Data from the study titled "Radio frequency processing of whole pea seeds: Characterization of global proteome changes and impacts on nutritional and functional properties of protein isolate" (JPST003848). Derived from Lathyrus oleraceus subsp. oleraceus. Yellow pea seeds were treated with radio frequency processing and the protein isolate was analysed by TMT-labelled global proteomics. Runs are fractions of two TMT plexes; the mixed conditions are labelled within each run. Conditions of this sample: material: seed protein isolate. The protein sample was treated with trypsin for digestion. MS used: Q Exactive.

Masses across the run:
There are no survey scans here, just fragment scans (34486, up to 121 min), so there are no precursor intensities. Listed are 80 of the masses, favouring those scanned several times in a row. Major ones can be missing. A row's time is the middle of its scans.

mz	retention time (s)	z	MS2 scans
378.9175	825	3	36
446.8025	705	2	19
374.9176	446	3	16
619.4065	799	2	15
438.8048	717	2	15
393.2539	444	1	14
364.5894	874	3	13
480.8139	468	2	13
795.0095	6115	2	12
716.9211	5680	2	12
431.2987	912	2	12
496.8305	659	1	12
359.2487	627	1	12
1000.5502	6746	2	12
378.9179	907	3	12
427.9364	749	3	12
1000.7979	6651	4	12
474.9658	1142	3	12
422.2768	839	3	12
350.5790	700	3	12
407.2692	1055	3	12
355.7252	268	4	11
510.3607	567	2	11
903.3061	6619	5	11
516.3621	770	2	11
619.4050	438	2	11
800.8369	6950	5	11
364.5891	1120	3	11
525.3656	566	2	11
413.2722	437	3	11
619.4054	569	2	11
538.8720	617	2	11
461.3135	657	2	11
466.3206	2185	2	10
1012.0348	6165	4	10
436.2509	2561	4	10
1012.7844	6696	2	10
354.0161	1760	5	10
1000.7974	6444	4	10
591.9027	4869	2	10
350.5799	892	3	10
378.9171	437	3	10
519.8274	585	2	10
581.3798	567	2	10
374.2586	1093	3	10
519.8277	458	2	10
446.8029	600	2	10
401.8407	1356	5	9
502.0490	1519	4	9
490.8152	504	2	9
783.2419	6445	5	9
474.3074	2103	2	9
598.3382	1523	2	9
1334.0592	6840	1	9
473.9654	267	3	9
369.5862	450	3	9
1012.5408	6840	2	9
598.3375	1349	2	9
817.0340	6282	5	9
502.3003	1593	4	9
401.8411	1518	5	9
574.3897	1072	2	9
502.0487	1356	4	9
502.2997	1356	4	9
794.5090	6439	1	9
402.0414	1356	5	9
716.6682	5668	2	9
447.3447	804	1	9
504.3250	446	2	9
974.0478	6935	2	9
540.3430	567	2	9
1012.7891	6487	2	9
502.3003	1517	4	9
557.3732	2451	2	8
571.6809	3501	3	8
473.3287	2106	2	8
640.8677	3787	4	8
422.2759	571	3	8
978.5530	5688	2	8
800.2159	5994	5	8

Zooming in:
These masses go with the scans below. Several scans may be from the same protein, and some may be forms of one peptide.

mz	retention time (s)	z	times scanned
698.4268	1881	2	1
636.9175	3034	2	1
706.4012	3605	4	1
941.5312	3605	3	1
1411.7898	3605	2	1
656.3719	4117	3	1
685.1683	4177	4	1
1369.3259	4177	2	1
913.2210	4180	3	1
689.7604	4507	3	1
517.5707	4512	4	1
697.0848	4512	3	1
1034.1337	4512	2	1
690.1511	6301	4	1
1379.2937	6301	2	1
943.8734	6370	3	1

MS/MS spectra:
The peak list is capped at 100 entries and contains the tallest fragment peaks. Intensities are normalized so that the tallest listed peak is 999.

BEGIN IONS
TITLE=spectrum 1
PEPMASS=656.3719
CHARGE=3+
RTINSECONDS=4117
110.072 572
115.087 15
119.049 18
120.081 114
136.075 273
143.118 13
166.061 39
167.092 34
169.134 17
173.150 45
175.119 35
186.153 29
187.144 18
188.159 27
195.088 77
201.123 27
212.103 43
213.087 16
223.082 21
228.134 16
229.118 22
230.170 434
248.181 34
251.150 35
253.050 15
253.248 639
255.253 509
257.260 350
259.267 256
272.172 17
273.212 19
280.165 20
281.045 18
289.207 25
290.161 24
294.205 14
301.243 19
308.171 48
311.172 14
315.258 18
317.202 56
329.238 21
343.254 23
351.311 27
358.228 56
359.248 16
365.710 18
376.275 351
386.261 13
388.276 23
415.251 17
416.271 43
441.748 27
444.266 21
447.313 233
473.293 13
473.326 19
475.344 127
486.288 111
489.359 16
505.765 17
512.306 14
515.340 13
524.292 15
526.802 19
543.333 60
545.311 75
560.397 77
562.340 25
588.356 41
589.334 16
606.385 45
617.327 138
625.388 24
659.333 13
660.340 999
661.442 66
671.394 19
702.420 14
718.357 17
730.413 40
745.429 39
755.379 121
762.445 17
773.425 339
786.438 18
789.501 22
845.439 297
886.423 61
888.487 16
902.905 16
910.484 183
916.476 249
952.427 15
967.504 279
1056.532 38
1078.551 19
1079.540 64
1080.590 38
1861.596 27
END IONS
Peak assignments: 376.275 is y1+, 447.313 is y2+, 560.397 is y3+, 661.442 is y4+, 789.501 is y5+, 358.228 is b1+, 486.288 is b2+, 617.327 is b3+, 730.413 is b4+, 845.439 is b5+, 916.476 is b6+, 1079.540 is b7+, 359.248 is y1-NH3+, 589.334 is a3+, 702.420 is a4+, 888.487 is a6+, 136.075 is immonium Y, 230.170 is tag ion
Top candidate: (+229.16)-QQMIDAYVQTLAK(+229.16)
Certainty: 99%

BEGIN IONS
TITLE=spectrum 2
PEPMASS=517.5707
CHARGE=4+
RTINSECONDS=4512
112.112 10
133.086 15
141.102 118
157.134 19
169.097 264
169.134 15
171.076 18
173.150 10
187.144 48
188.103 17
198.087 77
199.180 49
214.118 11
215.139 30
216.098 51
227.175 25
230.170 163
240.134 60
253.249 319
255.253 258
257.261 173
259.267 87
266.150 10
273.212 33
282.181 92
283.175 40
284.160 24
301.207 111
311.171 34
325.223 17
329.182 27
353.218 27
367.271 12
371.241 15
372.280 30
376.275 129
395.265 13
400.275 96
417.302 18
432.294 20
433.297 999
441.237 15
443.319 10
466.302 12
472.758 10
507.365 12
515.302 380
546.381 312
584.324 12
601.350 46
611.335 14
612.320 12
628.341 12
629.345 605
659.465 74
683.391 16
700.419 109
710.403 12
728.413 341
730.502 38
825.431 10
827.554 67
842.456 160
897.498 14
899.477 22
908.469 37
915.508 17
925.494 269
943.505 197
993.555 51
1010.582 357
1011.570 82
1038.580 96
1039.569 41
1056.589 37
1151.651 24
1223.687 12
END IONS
Peak assignments: 376.275 is y1+, 433.297 is y2+, 546.381 is y3+, 659.465 is y4+, 730.502 is y5+, 827.554 is y6+, 301.207 is b1+, 400.275 is b2+, 515.302 is b3+, 629.345 is b4+, 728.413 is b5+, 842.456 is b6+, 943.505 is b7+, 1056.589 is b8+, 611.335 is b4-H2O+, 612.320 is b4-NH3+, 710.403 is b5-H2O+, 825.431 is b6-NH3+, 925.494 is b7-H2O+, 1038.580 is b8-H2O+, 1039.569 is b8-NH3+, 1151.651 is b9-H2O+, 1223.687 is b10-NH3+, 273.212 is a1+, 372.280 is a2+, 601.350 is a4+, 700.419 is a5+, 915.508 is a7+, 141.102 is int AP-CO, 169.097 is int AP, 187.144 is int TI-CO, 188.103 is int NT-CO, 198.087 is int NT-H2O, 199.180 is int II-CO, 214.118 is int NV, 215.139 is int TI, 216.098 is int NT, 227.175 is int II, 240.134 is int APA, 282.181 is int IAP, 311.171 is int NTI-H2O, 329.182 is int NTI, 353.218 is int IAPA, 395.265 is int IIAP, 230.170 is tag ion
Top candidate: (+229.16)-AVDNVNTIIAPALIGK(+229.16)
Certainty: 99%

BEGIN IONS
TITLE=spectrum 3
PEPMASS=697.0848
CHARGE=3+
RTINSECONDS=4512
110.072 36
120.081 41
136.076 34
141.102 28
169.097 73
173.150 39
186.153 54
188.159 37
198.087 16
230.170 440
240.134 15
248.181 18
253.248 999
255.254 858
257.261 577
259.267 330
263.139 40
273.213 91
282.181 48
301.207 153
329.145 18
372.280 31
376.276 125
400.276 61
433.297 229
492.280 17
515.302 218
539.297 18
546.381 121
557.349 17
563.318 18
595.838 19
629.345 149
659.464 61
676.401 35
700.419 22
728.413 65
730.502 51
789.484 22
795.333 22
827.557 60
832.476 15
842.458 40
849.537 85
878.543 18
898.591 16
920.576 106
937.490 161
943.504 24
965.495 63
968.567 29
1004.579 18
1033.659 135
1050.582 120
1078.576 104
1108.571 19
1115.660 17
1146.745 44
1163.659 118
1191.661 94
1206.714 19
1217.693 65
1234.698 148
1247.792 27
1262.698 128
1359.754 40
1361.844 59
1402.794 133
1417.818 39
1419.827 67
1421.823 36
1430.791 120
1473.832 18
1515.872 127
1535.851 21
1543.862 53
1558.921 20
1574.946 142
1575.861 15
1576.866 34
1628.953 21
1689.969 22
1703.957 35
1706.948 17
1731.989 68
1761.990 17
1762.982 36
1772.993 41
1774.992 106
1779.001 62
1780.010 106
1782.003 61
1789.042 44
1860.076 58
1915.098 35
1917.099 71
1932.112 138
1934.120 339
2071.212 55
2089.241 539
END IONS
Peak assignments: no ion series assigned
Top candidate: not identified

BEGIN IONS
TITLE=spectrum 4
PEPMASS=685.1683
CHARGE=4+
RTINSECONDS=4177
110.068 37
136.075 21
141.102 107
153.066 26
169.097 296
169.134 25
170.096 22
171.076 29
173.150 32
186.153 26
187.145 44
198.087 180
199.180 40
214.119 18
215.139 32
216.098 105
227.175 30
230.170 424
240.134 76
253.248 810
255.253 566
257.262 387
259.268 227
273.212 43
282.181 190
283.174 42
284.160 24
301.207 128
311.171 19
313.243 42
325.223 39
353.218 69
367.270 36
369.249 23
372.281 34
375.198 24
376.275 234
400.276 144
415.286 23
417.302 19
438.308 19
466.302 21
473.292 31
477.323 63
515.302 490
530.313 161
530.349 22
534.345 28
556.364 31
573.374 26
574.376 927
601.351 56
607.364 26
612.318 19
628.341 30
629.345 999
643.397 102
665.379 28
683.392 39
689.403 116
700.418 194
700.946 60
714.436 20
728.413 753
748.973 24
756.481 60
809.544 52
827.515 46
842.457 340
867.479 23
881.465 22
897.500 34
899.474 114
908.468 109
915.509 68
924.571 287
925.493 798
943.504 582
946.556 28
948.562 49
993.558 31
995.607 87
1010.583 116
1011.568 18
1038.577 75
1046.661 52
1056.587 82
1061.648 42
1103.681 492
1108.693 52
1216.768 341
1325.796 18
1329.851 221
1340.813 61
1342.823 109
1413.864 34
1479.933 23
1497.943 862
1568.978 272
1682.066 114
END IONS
Compared with scan 2, this peptide measures about 670.39 Da heavier. The peaks in common include that scan's b2+, b3+, b4+, b5+, b6+, b7+, b8+ and y1+. Shifted by that mass: scan 2's y2+ to 1103.681 (y6+ here), y3+ to 1216.768 (y7+ here), y4+ to 1329.851 (y8+ here), y6+ to 1497.943 (y10+ here).
Peak assignments: 376.275 is y1+, 477.323 is y2+, 574.376 is y3+, 689.403 is y4+, 1046.661 is y5+, 1103.681 is y6+, 1216.768 is y7+, 1329.851 is y8+, 700.946 is y9++, 1497.943 is y10+, 1568.978 is y11+, 1682.066 is y12+, 301.207 is b1+, 400.276 is b2+, 515.302 is b3+, 629.345 is b4+, 728.413 is b5+, 842.457 is b6+, 943.504 is b7+, 1056.587 is b8+, 556.364 is y3-H2O+, 1479.933 is y10-H2O+, 612.318 is b4-NH3+, 925.493 is b7-H2O+, 1038.577 is b8-H2O+, 273.212 is a1+, 372.281 is a2+, 601.351 is a4+, 700.418 is a5+, 915.509 is a7+, 141.102 is int AP-CO, 169.097 is int AP, 187.145 is int TI-CO, 198.087 is int NT-H2O, 199.180 is int II-CO, 214.119 is int NV, 215.139 is int TI, 216.098 is int NT, 227.175 is int II, 240.134 is int APA, 282.181 is int IAP, 353.218 is int IAPA, 415.286 is int GK(+229.16), 473.292 is int K(+229.16)D, 530.313 is int GK(+229.16)D, 643.397 is int IGK(+229.16)D, 809.544 is int PALIGK(+229.16), 230.170 is tag ion
Top candidate: (+229.16)-AVDNVNTIIAPALIGK(+229.16)DPTK(+229.16)
Certainty: 99%

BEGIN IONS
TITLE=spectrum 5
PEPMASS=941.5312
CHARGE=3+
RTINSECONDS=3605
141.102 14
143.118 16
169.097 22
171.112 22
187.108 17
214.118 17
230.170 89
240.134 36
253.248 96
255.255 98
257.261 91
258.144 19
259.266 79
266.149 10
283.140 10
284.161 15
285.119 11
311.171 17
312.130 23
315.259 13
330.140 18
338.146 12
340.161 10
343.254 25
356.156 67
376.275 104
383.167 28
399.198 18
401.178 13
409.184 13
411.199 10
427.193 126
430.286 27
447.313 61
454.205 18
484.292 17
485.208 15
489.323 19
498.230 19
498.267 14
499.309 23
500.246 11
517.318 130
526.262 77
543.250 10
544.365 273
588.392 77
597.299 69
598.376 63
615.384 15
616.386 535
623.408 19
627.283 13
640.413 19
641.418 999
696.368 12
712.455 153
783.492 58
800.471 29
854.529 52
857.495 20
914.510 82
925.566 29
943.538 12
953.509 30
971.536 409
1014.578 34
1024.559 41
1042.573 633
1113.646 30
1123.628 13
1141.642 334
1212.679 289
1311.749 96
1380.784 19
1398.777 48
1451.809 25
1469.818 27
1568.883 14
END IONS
Peak assignments: 376.275 is y1+, 447.313 is y2+, 544.365 is y3+, 641.418 is y4+, 712.455 is y5+, 783.492 is y6+, 854.529 is y7+, 925.566 is y8+, 343.254 is b1+, 430.286 is b2+, 517.318 is b3+, 616.386 is b4+, 800.471 is b6+, 857.495 is b7+, 914.510 is b8+, 971.536 is b9+, 1042.573 is b10+, 1141.642 is b11+, 1212.679 is b12+, 1311.749 is b13+, 1398.777 is b14+, 1469.818 is b15+, 1568.883 is b16+, 623.408 is y4-H2O+, 499.309 is b3-H2O+, 598.376 is b4-H2O+, 1024.559 is b10-H2O+, 1123.628 is b11-H2O+, 1451.809 is b15-H2O+, 315.259 is a1+, 489.323 is a3+, 588.392 is a4+, 943.538 is a9+, 1014.578 is a10+, 1113.646 is a11+, 141.102 is int AP-CO, 143.118 is int AV-CO, 169.097 is int AP, 171.112 is int AV, 187.108 is int SV, 214.118 is int AAA, 240.134 is int AAP, 258.144 is int AVS, 266.149 is int APP, 284.161 is int SVP, 311.171 is int AAAP, 356.156 is int PSGGG, 427.193 is int PSGGGA, 230.170 is tag ion
Top candidate: (+229.16)-LSSVPSGGGAVAVSAVSGGGAAAAAPPAK(+229.16)
Certainty: 99%

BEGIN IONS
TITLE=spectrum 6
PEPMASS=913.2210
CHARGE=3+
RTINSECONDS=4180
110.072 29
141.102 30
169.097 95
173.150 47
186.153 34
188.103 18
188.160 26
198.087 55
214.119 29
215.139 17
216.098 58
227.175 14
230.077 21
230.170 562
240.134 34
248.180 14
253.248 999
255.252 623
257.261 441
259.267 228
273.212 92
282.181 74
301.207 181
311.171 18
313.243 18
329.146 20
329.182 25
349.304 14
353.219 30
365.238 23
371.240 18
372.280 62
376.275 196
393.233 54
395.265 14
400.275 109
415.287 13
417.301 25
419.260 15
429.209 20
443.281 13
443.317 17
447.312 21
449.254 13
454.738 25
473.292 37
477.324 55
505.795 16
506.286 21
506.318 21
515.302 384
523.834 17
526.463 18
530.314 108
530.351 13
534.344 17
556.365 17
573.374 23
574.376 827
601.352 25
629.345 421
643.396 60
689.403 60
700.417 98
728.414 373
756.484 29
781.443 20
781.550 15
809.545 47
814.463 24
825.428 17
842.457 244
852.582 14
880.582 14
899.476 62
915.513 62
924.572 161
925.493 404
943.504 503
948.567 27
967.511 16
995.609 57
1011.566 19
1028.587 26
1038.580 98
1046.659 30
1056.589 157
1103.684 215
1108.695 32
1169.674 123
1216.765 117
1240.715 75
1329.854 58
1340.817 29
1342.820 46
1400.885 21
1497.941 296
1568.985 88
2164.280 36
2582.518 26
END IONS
The same neutral mass as scan 4, at another charge and at about the same time. The peaks in common include scan 4's y3+, y4+, y5+, y6+, y7+, y8+, y10+ and y11+.
Peak assignments: 376.275 is y1+, 477.324 is y2+, 574.376 is y3+, 689.403 is y4+, 1046.659 is y5+, 523.834 is y5++, 1103.684 is y6+, 1216.765 is y7+, 1329.854 is y8+, 1400.885 is y9+, 1497.941 is y10+, 1568.985 is y11+, 301.207 is b1+, 400.275 is b2+, 515.302 is b3+, 629.345 is b4+, 728.414 is b5+, 842.457 is b6+, 943.504 is b7+, 1056.589 is b8+, 1169.674 is b9+, 1240.715 is b10+, 2164.280 is b17+, 556.365 is y3-H2O+, 825.428 is b6-NH3+, 925.493 is b7-H2O+, 1038.580 is b8-H2O+, 273.212 is a1+, 372.280 is a2+, 601.352 is a4+, 700.417 is a5+, 814.463 is a6+, 915.513 is a7+, 1028.587 is a8+, 141.102 is int AP-CO, 169.097 is int AP, 188.103 is int NT-CO, 198.087 is int NT-H2O, 214.119 is int NV, 215.139 is int TI, 216.098 is int NT, 227.175 is int II, 230.077 is int DN, 240.134 is int APA, 282.181 is int IAP, 311.171 is int NTI-H2O, 329.146 is int VDN, 329.182 is int NTI, 353.219 is int IAPA, 395.265 is int IIAP, 415.287 is int GK(+229.16), 429.209 is int NVNT, 473.292 is int K(+229.16)D, 530.314 is int GK(+229.16)D, 643.396 is int IGK(+229.16)D, 809.545 is int PALIGK(+229.16), 230.170 is tag ion
Top candidate: (+229.16)-AVDNVNTIIAPALIGK(+229.16)DPTK(+229.16)
Certainty: 99%

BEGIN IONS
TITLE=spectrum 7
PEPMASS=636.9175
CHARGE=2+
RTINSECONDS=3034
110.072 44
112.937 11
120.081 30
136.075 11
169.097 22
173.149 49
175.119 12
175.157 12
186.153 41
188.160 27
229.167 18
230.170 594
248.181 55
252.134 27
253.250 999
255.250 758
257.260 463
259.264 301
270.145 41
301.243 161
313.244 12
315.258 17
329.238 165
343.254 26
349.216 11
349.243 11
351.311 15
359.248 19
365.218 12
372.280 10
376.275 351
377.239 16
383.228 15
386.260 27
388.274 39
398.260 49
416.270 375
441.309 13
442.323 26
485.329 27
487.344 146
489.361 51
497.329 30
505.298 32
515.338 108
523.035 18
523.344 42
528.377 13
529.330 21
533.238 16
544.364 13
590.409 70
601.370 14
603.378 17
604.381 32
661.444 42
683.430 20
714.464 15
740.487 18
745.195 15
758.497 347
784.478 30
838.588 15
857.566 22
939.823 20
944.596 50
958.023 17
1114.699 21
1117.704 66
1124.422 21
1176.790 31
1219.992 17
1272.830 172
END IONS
Peak assignments: 376.275 is y1+, 489.361 is y2+, 590.409 is y3+, 661.444 is y4+, 758.497 is y5+, 857.566 is y6+, 944.596 is y7+, 329.238 is b1+, 416.270 is b2+, 515.338 is b3+, 683.430 is b5+, 784.478 is b6+, 359.248 is y1-NH3+, 740.487 is y5-H2O+, 398.260 is b2-H2O+, 497.329 is b3-H2O+, 301.243 is a1+, 388.274 is a2+, 487.344 is a3+, 1272.830 is prec+, 252.134 is int PAT-H2O, 270.145 is int PAT, 383.228 is int PATL, 230.170 is tag ion
Top candidate: (+229.16)-VSVPATLK(+229.16)
Certainty: 99%

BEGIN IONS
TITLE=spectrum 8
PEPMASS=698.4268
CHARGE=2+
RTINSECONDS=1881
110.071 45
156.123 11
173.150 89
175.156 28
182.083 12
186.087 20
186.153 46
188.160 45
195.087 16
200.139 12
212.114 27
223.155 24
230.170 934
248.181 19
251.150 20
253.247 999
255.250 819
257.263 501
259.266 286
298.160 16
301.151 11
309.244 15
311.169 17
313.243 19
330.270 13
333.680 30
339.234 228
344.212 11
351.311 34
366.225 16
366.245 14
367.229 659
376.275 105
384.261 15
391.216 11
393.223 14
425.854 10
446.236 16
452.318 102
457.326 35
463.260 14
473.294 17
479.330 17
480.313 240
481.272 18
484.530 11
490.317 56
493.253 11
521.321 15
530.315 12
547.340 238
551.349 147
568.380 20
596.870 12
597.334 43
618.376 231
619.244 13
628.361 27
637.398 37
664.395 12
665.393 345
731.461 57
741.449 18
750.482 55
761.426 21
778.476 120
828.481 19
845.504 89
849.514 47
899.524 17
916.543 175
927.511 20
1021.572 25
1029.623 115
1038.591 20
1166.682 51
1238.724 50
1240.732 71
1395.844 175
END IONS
Peak assignments: 376.275 is y1+, 490.317 is y2+, 547.340 is y3+, 618.376 is y4+, 731.461 is y5+, 845.504 is y6+, 916.543 is y7+, 1029.623 is y8+, 367.229 is b1+, 480.313 is b2+, 551.349 is b3+, 665.393 is b4+, 778.476 is b5+, 849.514 is b6+, 473.294 is y2-NH3+, 530.315 is y3-NH3+, 828.481 is y6-NH3+, 339.234 is a1+, 452.318 is a2+, 637.398 is a4+, 750.482 is a5+, 1395.844 is prec+, 110.071 is immonium H, 230.170 is tag ion
Top candidate: (+229.16)-HIANIAGNK(+229.16)
Certainty: 80%
Also possible: (+229.16)-HIANLAGNK(+229.16), probability 20%
I/L variants: identical fragment masses.

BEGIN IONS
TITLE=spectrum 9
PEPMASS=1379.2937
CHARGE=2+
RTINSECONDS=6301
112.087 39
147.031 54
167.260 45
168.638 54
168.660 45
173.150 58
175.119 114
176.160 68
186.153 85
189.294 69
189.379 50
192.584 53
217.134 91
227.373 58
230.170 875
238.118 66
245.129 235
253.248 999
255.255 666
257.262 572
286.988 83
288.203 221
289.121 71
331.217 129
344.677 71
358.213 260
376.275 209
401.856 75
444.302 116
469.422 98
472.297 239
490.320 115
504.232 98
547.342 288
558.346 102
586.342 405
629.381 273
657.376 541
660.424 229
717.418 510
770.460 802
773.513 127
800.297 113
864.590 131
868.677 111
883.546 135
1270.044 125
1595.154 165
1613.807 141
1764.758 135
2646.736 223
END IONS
Peak assignments: 376.275 is y1+, 490.320 is y2+, 547.342 is y3+, 660.424 is y4+, 773.513 is y5+, 472.297 is b2+, 586.342 is b3+, 657.376 is b4+, 770.460 is b5+, 883.546 is b6+, 331.217 is a1+, 444.302 is a2+, 558.346 is a3+, 629.381 is a4+, 358.213 is int PFL, 230.170 is tag ion
Top candidate: (+229.16)-ELNALLSDGSLADVPFLILGNK(+229.16)
Certainty: 90%

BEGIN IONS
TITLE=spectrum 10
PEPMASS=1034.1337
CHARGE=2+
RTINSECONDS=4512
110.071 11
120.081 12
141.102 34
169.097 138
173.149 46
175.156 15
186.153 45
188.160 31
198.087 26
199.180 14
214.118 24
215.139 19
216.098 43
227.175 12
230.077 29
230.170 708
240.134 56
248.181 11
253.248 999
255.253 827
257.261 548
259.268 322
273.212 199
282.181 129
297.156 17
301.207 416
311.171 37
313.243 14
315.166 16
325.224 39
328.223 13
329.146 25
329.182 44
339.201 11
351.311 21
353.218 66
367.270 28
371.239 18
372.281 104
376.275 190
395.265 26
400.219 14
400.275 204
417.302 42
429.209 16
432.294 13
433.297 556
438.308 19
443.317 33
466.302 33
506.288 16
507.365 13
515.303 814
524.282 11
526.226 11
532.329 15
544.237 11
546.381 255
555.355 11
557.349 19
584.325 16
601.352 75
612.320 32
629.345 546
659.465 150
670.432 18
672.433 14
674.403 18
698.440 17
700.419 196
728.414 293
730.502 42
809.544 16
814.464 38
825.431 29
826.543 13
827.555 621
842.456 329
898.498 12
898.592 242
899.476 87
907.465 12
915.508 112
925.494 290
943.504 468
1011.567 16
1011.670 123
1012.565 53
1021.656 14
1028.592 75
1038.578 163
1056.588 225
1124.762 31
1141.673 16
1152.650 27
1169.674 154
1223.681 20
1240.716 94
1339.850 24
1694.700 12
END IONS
Same neutral mass as scan 2, in a different charge state and at about the same time. Recurring here: scan 2's b7+, b8+, y1+, y2+, y3+, y4+, y5+ and y6+.
Peak assignments: 376.275 is y1+, 433.297 is y2+, 546.381 is y3+, 659.465 is y4+, 730.502 is y5+, 827.555 is y6+, 898.592 is y7+, 1011.670 is y8+, 1124.762 is y9+, 1339.850 is y11+, 670.432 is y11++, 301.207 is b1+, 400.275 is b2+, 515.303 is b3+, 629.345 is b4+, 728.414 is b5+, 842.456 is b6+, 943.504 is b7+, 1056.588 is b8+, 1169.674 is b9+, 1240.716 is b10+, 612.320 is b4-NH3+, 825.431 is b6-NH3+, 925.494 is b7-H2O+, 1038.578 is b8-H2O+, 1152.650 is b9-NH3+, 1223.681 is b10-NH3+, 273.212 is a1+, 372.281 is a2+, 601.352 is a4+, 700.419 is a5+, 814.464 is a6+, 915.508 is a7+, 1028.592 is a8+, 1141.673 is a9+, 141.102 is int AP-CO, 169.097 is int AP, 198.087 is int NT-H2O, 199.180 is int II-CO, 214.118 is int NV, 215.139 is int TI, 216.098 is int NT, 227.175 is int II, 230.077 is int DN, 240.134 is int APA, 282.181 is int IAP, 297.156 is int VNT-H2O, 311.171 is int NTI-H2O, 315.166 is int VNT, 328.223 is int TII, 329.146 is int VDN, 329.182 is int NTI, 353.218 is int IAPA, 395.265 is int IIAP, 429.209 is int NVNT, 230.170 is tag ion
Top candidate: (+229.16)-AVDNVNTIIAPALIGK(+229.16)
Certainty: 99%

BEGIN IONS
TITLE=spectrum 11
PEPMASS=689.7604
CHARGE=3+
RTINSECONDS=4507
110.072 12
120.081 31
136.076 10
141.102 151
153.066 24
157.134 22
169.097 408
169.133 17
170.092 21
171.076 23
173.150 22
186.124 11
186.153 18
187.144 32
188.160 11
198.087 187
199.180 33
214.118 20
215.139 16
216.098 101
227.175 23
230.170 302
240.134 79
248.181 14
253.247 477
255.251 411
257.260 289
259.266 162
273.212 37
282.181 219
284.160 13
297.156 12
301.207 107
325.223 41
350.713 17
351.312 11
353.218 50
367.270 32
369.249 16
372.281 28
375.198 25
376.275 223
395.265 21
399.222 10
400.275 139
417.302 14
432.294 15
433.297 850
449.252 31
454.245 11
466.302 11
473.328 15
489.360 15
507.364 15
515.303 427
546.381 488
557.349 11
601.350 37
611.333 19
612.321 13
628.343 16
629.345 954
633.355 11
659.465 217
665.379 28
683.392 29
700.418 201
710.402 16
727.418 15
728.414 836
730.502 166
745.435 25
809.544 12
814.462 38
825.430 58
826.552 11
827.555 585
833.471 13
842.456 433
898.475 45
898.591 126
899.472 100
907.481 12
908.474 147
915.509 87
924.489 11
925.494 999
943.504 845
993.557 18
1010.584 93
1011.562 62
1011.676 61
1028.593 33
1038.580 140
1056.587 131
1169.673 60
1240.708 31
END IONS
The same neutral mass as scan 2, at another charge and at about the same time. The peaks in common include that scan's b7+, b8+, y1+, y2+, y3+, y4+, y5+ and y6+.
Peak assignments: 376.275 is y1+, 433.297 is y2+, 546.381 is y3+, 659.465 is y4+, 730.502 is y5+, 827.555 is y6+, 898.591 is y7+, 1011.676 is y8+, 301.207 is b1+, 400.275 is b2+, 515.303 is b3+, 629.345 is b4+, 728.414 is b5+, 842.456 is b6+, 943.504 is b7+, 1056.587 is b8+, 1169.673 is b9+, 1240.708 is b10+, 611.333 is b4-H2O+, 612.321 is b4-NH3+, 710.402 is b5-H2O+, 825.430 is b6-NH3+, 925.494 is b7-H2O+, 1038.580 is b8-H2O+, 273.212 is a1+, 372.281 is a2+, 601.350 is a4+, 700.418 is a5+, 814.462 is a6+, 915.509 is a7+, 1028.593 is a8+, 141.102 is int AP-CO, 169.097 is int AP, 186.124 is int NV-CO, 187.144 is int TI-CO, 198.087 is int NT-H2O, 199.180 is int II-CO, 214.118 is int NV, 215.139 is int TI, 216.098 is int NT, 227.175 is int II, 240.134 is int APA, 282.181 is int IAP, 353.218 is int IAPA, 395.265 is int IIAP, 230.170 is tag ion
Top candidate: (+229.16)-AVDNVNTIIAPALIGK(+229.16)
Certainty: 99%

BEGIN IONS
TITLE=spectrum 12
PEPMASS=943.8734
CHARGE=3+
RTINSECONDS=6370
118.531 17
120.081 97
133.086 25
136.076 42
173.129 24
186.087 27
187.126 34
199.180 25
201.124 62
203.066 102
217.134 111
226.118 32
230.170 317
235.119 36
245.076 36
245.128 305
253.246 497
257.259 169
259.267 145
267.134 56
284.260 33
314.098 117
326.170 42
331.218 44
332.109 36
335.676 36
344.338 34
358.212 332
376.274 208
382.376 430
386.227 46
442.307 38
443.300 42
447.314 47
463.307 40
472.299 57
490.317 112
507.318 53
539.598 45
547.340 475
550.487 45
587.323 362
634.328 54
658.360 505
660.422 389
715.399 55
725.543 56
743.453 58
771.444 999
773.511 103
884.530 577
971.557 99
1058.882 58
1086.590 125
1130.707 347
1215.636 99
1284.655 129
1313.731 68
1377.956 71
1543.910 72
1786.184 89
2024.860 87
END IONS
Peak assignments: 376.274 is y1+, 490.317 is y2+, 547.340 is y3+, 660.422 is y4+, 773.511 is y5+, 1130.707 is y8+, 472.299 is b2+, 587.323 is b3+, 658.360 is b4+, 771.444 is b5+, 884.530 is b6+, 971.557 is b7+, 1086.590 is b8+, 1215.636 is b9+, 1284.655 is b10-H2O+, 331.218 is a1+, 743.453 is a5+, 173.129 is int LS-CO, 186.087 is int AN, 201.124 is int LS, 203.066 is int SD, 217.134 is int PF-CO, 245.076 is int DE, 245.128 is int PF, 314.098 is int SDE-H2O, 332.109 is int SDE, 358.212 is int PFL, 120.081 is immonium F, 230.170 is tag ion
Top candidate: (+229.16)-ELDALLSDESLANVPFLILGNK(+229.16)
Certainty: 99%

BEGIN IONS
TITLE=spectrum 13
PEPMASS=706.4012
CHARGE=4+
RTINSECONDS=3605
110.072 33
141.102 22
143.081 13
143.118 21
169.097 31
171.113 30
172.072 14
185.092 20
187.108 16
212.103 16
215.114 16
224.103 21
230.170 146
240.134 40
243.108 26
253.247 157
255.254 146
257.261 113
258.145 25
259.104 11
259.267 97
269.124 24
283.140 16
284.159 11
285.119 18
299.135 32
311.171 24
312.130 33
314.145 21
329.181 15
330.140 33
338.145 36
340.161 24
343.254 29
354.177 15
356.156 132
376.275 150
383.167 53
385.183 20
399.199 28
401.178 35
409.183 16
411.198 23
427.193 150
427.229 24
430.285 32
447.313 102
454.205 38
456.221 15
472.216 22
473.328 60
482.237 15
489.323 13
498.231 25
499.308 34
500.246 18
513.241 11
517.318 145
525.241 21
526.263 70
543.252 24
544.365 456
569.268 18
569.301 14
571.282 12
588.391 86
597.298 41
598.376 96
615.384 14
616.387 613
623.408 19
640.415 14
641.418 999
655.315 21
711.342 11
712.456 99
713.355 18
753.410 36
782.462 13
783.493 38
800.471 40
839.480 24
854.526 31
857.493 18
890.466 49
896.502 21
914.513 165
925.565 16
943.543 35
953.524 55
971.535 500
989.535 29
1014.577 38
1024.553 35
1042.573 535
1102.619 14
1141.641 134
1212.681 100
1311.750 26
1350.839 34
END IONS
The same neutral mass as scan 5, at another charge and at about the same time. The peaks in common include that scan's y1+, y2+, y3+, y4+, y5+, y6+, y7+ and y8+.
Peak assignments: 376.275 is y1+, 447.313 is y2+, 544.365 is y3+, 641.418 is y4+, 712.456 is y5+, 783.493 is y6+, 854.526 is y7+, 925.565 is y8+, 343.254 is b1+, 430.285 is b2+, 517.318 is b3+, 616.387 is b4+, 800.471 is b6+, 857.493 is b7+, 914.513 is b8+, 971.535 is b9+, 1042.573 is b10+, 1141.641 is b11+, 1212.681 is b12+, 1311.750 is b13+, 623.408 is y4-H2O+, 499.308 is b3-H2O+, 598.376 is b4-H2O+, 782.462 is b6-H2O+, 839.480 is b7-H2O+, 896.502 is b8-H2O+, 953.524 is b9-H2O+, 1024.553 is b10-H2O+, 489.323 is a3+, 588.391 is a4+, 943.543 is a9+, 1014.577 is a10+, 141.102 is int AP-CO, 143.081 is int AA, 143.118 is int AV-CO, 169.097 is int AP, 171.113 is int AV, 172.072 is int GGG, 185.092 is int PS, 187.108 is int SV, 240.134 is int AAP, 243.108 is int GGGA, 258.145 is int AVS, 259.104 is int SGGG, 284.159 is int SVP, 299.135 is int PSGG, 311.171 is int AAAP, 329.181 is int AVSA, 356.156 is int PSGGG, 427.193 is int PSGGGA, 230.170 is tag ion
Top candidate: (+229.16)-LSSVPSGGGAVAVSAVSGGGAAAAAPPAK(+229.16)
Certainty: 99%
Likely co-fragmented peptide: (+229.16)-ALSDHHVILEGTLLK(+229.16)PNMVTPGSDAPK(+229.16) (5+), giving 473.328 is y2+, 753.410 is b5+, 890.466 is b6+, 989.535 is b7+, 1102.619 is b8+

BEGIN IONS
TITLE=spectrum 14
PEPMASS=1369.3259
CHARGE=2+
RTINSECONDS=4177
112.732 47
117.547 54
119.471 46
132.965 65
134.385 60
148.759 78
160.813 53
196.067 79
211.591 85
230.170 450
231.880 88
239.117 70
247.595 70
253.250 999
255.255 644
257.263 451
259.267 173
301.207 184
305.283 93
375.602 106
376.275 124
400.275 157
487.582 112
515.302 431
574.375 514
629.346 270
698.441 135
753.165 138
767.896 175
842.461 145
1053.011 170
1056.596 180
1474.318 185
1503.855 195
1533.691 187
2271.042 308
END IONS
The same neutral mass as scan 6, in a different charge state and at about the same time. Recurring here: scan 6's b1+, b2+, b3+, b4+, b6+, b8+, y1+ and y3+.
Peak assignments: 376.275 is y1+, 574.375 is y3+, 301.207 is b1+, 400.275 is b2+, 515.302 is b3+, 629.346 is b4+, 842.461 is b6+, 1056.596 is b8+, 230.170 is tag ion
Top candidate: (+229.16)-AVDNVNTIIAPALIGK(+229.16)DPTK(+229.16)
Certainty: 90%

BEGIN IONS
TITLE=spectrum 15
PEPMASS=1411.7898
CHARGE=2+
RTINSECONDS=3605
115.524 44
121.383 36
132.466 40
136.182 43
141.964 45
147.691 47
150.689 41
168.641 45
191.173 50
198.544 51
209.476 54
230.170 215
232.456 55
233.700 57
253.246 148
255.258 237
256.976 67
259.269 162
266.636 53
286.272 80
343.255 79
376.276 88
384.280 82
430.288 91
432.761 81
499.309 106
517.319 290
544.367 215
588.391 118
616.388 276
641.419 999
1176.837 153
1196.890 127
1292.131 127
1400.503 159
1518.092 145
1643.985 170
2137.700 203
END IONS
The same neutral mass as scan 5, in a different charge state and at about the same time. The peaks in common include that scan's b1+, b2+, b3+, b4+, y1+, y3+ and y4+.
Peak assignments: 376.276 is y1+, 544.367 is y3+, 641.419 is y4+, 343.255 is b1+, 430.288 is b2+, 517.319 is b3+, 616.388 is b4+, 499.309 is b3-H2O+, 588.391 is a4+, 230.170 is tag ion
Top candidate: (+229.16)-LSSVPSGGGAVAVSAVSGGGAAAAAPPAK(+229.16)
Certainty: 90%

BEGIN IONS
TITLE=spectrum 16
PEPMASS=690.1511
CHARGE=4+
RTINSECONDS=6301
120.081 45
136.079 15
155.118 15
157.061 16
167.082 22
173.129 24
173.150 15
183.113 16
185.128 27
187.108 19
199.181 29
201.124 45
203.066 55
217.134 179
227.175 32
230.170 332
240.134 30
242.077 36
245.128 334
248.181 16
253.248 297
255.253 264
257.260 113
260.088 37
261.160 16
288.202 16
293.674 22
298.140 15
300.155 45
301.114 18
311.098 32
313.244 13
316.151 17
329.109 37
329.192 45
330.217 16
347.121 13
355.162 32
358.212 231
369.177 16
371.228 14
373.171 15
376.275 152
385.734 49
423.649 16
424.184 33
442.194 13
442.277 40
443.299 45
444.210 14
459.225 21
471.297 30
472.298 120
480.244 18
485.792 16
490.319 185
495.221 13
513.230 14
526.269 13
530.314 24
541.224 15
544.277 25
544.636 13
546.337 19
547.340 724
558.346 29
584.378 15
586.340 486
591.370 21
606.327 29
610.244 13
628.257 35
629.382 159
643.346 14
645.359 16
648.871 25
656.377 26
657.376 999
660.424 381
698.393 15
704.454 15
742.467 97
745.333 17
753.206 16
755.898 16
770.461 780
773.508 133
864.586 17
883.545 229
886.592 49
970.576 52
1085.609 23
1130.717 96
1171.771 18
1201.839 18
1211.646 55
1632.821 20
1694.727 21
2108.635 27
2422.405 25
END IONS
The same neutral mass as scan 9, at another charge and at about the same time. Shared peaks include that scan's b4+, b5+, b6+, y1+, y2+, y3+, y4+ and y5+.
Peak assignments: 376.275 is y1+, 490.319 is y2+, 547.340 is y3+, 660.424 is y4+, 773.508 is y5+, 886.592 is y6+, 1130.717 is y8+, 472.298 is b2+, 586.340 is b3+, 657.376 is b4+, 770.461 is b5+, 883.545 is b6+, 970.576 is b7+, 1085.609 is b8+, 530.314 is y3-NH3+, 1211.646 is b10-H2O+, 558.346 is a3+, 629.382 is a4+, 742.467 is a5+, 173.129 is int LS-CO, 183.113 is int LS-H2O, 185.128 is int AL, 199.181 is int LL-CO, 201.124 is int LS, 203.066 is int SD, 217.134 is int PF-CO, 227.175 is int LL, 242.077 is int SDG-H2O, 245.128 is int PF, 260.088 is int SDG, 261.160 is int FL, 298.140 is int LSD-H2O, 300.155 is int LAD, 316.151 is int LSD, 347.121 is int SDGS, 358.212 is int PFL, 373.171 is int LSDG, 459.225 is int DVPF, 471.297 is int PFLI, 584.378 is int PFLIL, 120.081 is immonium F, 230.170 is tag ion
Top candidate: (+229.16)-ELNALLSDGSLADVPFLILGNK(+229.16)
Certainty: 99%

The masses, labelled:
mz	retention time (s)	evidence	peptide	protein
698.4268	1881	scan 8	(+229.16)-HIANIAGNK(+229.16) (I or L uncertain)	phosphopyruvate hydratase (A0A9D4XT24)
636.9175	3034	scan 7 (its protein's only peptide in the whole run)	(+229.16)-VSVPATLK(+229.16)	Protein phosphatase methylesterase 1 (A0A9D4YKK5) (rests on one peptide)
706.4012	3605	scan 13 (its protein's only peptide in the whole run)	(+229.16)-LSSVPSGGGAVAVSAVSGGGAAAAAPPAK(+229.16)	60S acidic ribosomal protein P2 (A0A9D4XJT2) (rests on one peptide)
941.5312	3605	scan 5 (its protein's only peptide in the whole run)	(+229.16)-LSSVPSGGGAVAVSAVSGGGAAAAAPPAK(+229.16)	60S acidic ribosomal protein P2 (A0A9D4XJT2) (rests on one peptide)
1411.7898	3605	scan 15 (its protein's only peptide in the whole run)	(+229.16)-LSSVPSGGGAVAVSAVSGGGAAAAAPPAK(+229.16)	60S acidic ribosomal protein P2 (A0A9D4XJT2) (rests on one peptide)
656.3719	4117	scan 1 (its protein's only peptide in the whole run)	(+229.16)-QQMIDAYVQTLAK(+229.16)	MORF/ORRM1/DAG-like MORF domain-containing protein (A0A9D4WA41) (rests on one peptide)
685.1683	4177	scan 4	(+229.16)-AVDNVNTIIAPALIGK(+229.16)DPTK(+229.16)	phosphopyruvate hydratase (A0A9D4XT24)
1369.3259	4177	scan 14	(+229.16)-AVDNVNTIIAPALIGK(+229.16)DPTK(+229.16)	phosphopyruvate hydratase (A0A9D4XT24)
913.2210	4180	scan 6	(+229.16)-AVDNVNTIIAPALIGK(+229.16)DPTK(+229.16)	phosphopyruvate hydratase (A0A9D4XT24)
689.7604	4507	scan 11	(+229.16)-AVDNVNTIIAPALIGK(+229.16)	phosphopyruvate hydratase (A0A9D4XT24)
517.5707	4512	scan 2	(+229.16)-AVDNVNTIIAPALIGK(+229.16)	phosphopyruvate hydratase (A0A9D4XT24)
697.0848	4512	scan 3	unknown	-
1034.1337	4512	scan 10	(+229.16)-AVDNVNTIIAPALIGK(+229.16)	phosphopyruvate hydratase (A0A9D4XT24)
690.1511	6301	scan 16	(+229.16)-ELNALLSDGSLADVPFLILGNK(+229.16)	a variant or close relative of small monomeric GTPase (A0A9D4XNF1)
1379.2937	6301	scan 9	(+229.16)-ELNALLSDGSLADVPFLILGNK(+229.16)	a variant or close relative of small monomeric GTPase (A0A9D4XNF1)
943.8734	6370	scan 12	(+229.16)-ELDALLSDESLANVPFLILGNK(+229.16)	a variant or close relative of small monomeric GTPase (A0A9D4XNF1)

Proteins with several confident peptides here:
- Scans 2, 4, 6, 8, 10, 11 and 14: 3 peptides of phosphopyruvate hydratase (KIW84_031434, A0A9D4XT24). These scans cover residues 66-85 and 138-146 of its 444 residues.
- Scans 9, 12 and 16: 2 peptides of small monomeric GTPase (KIW84_030634, A0A9D4XNF1) or of its close relatives.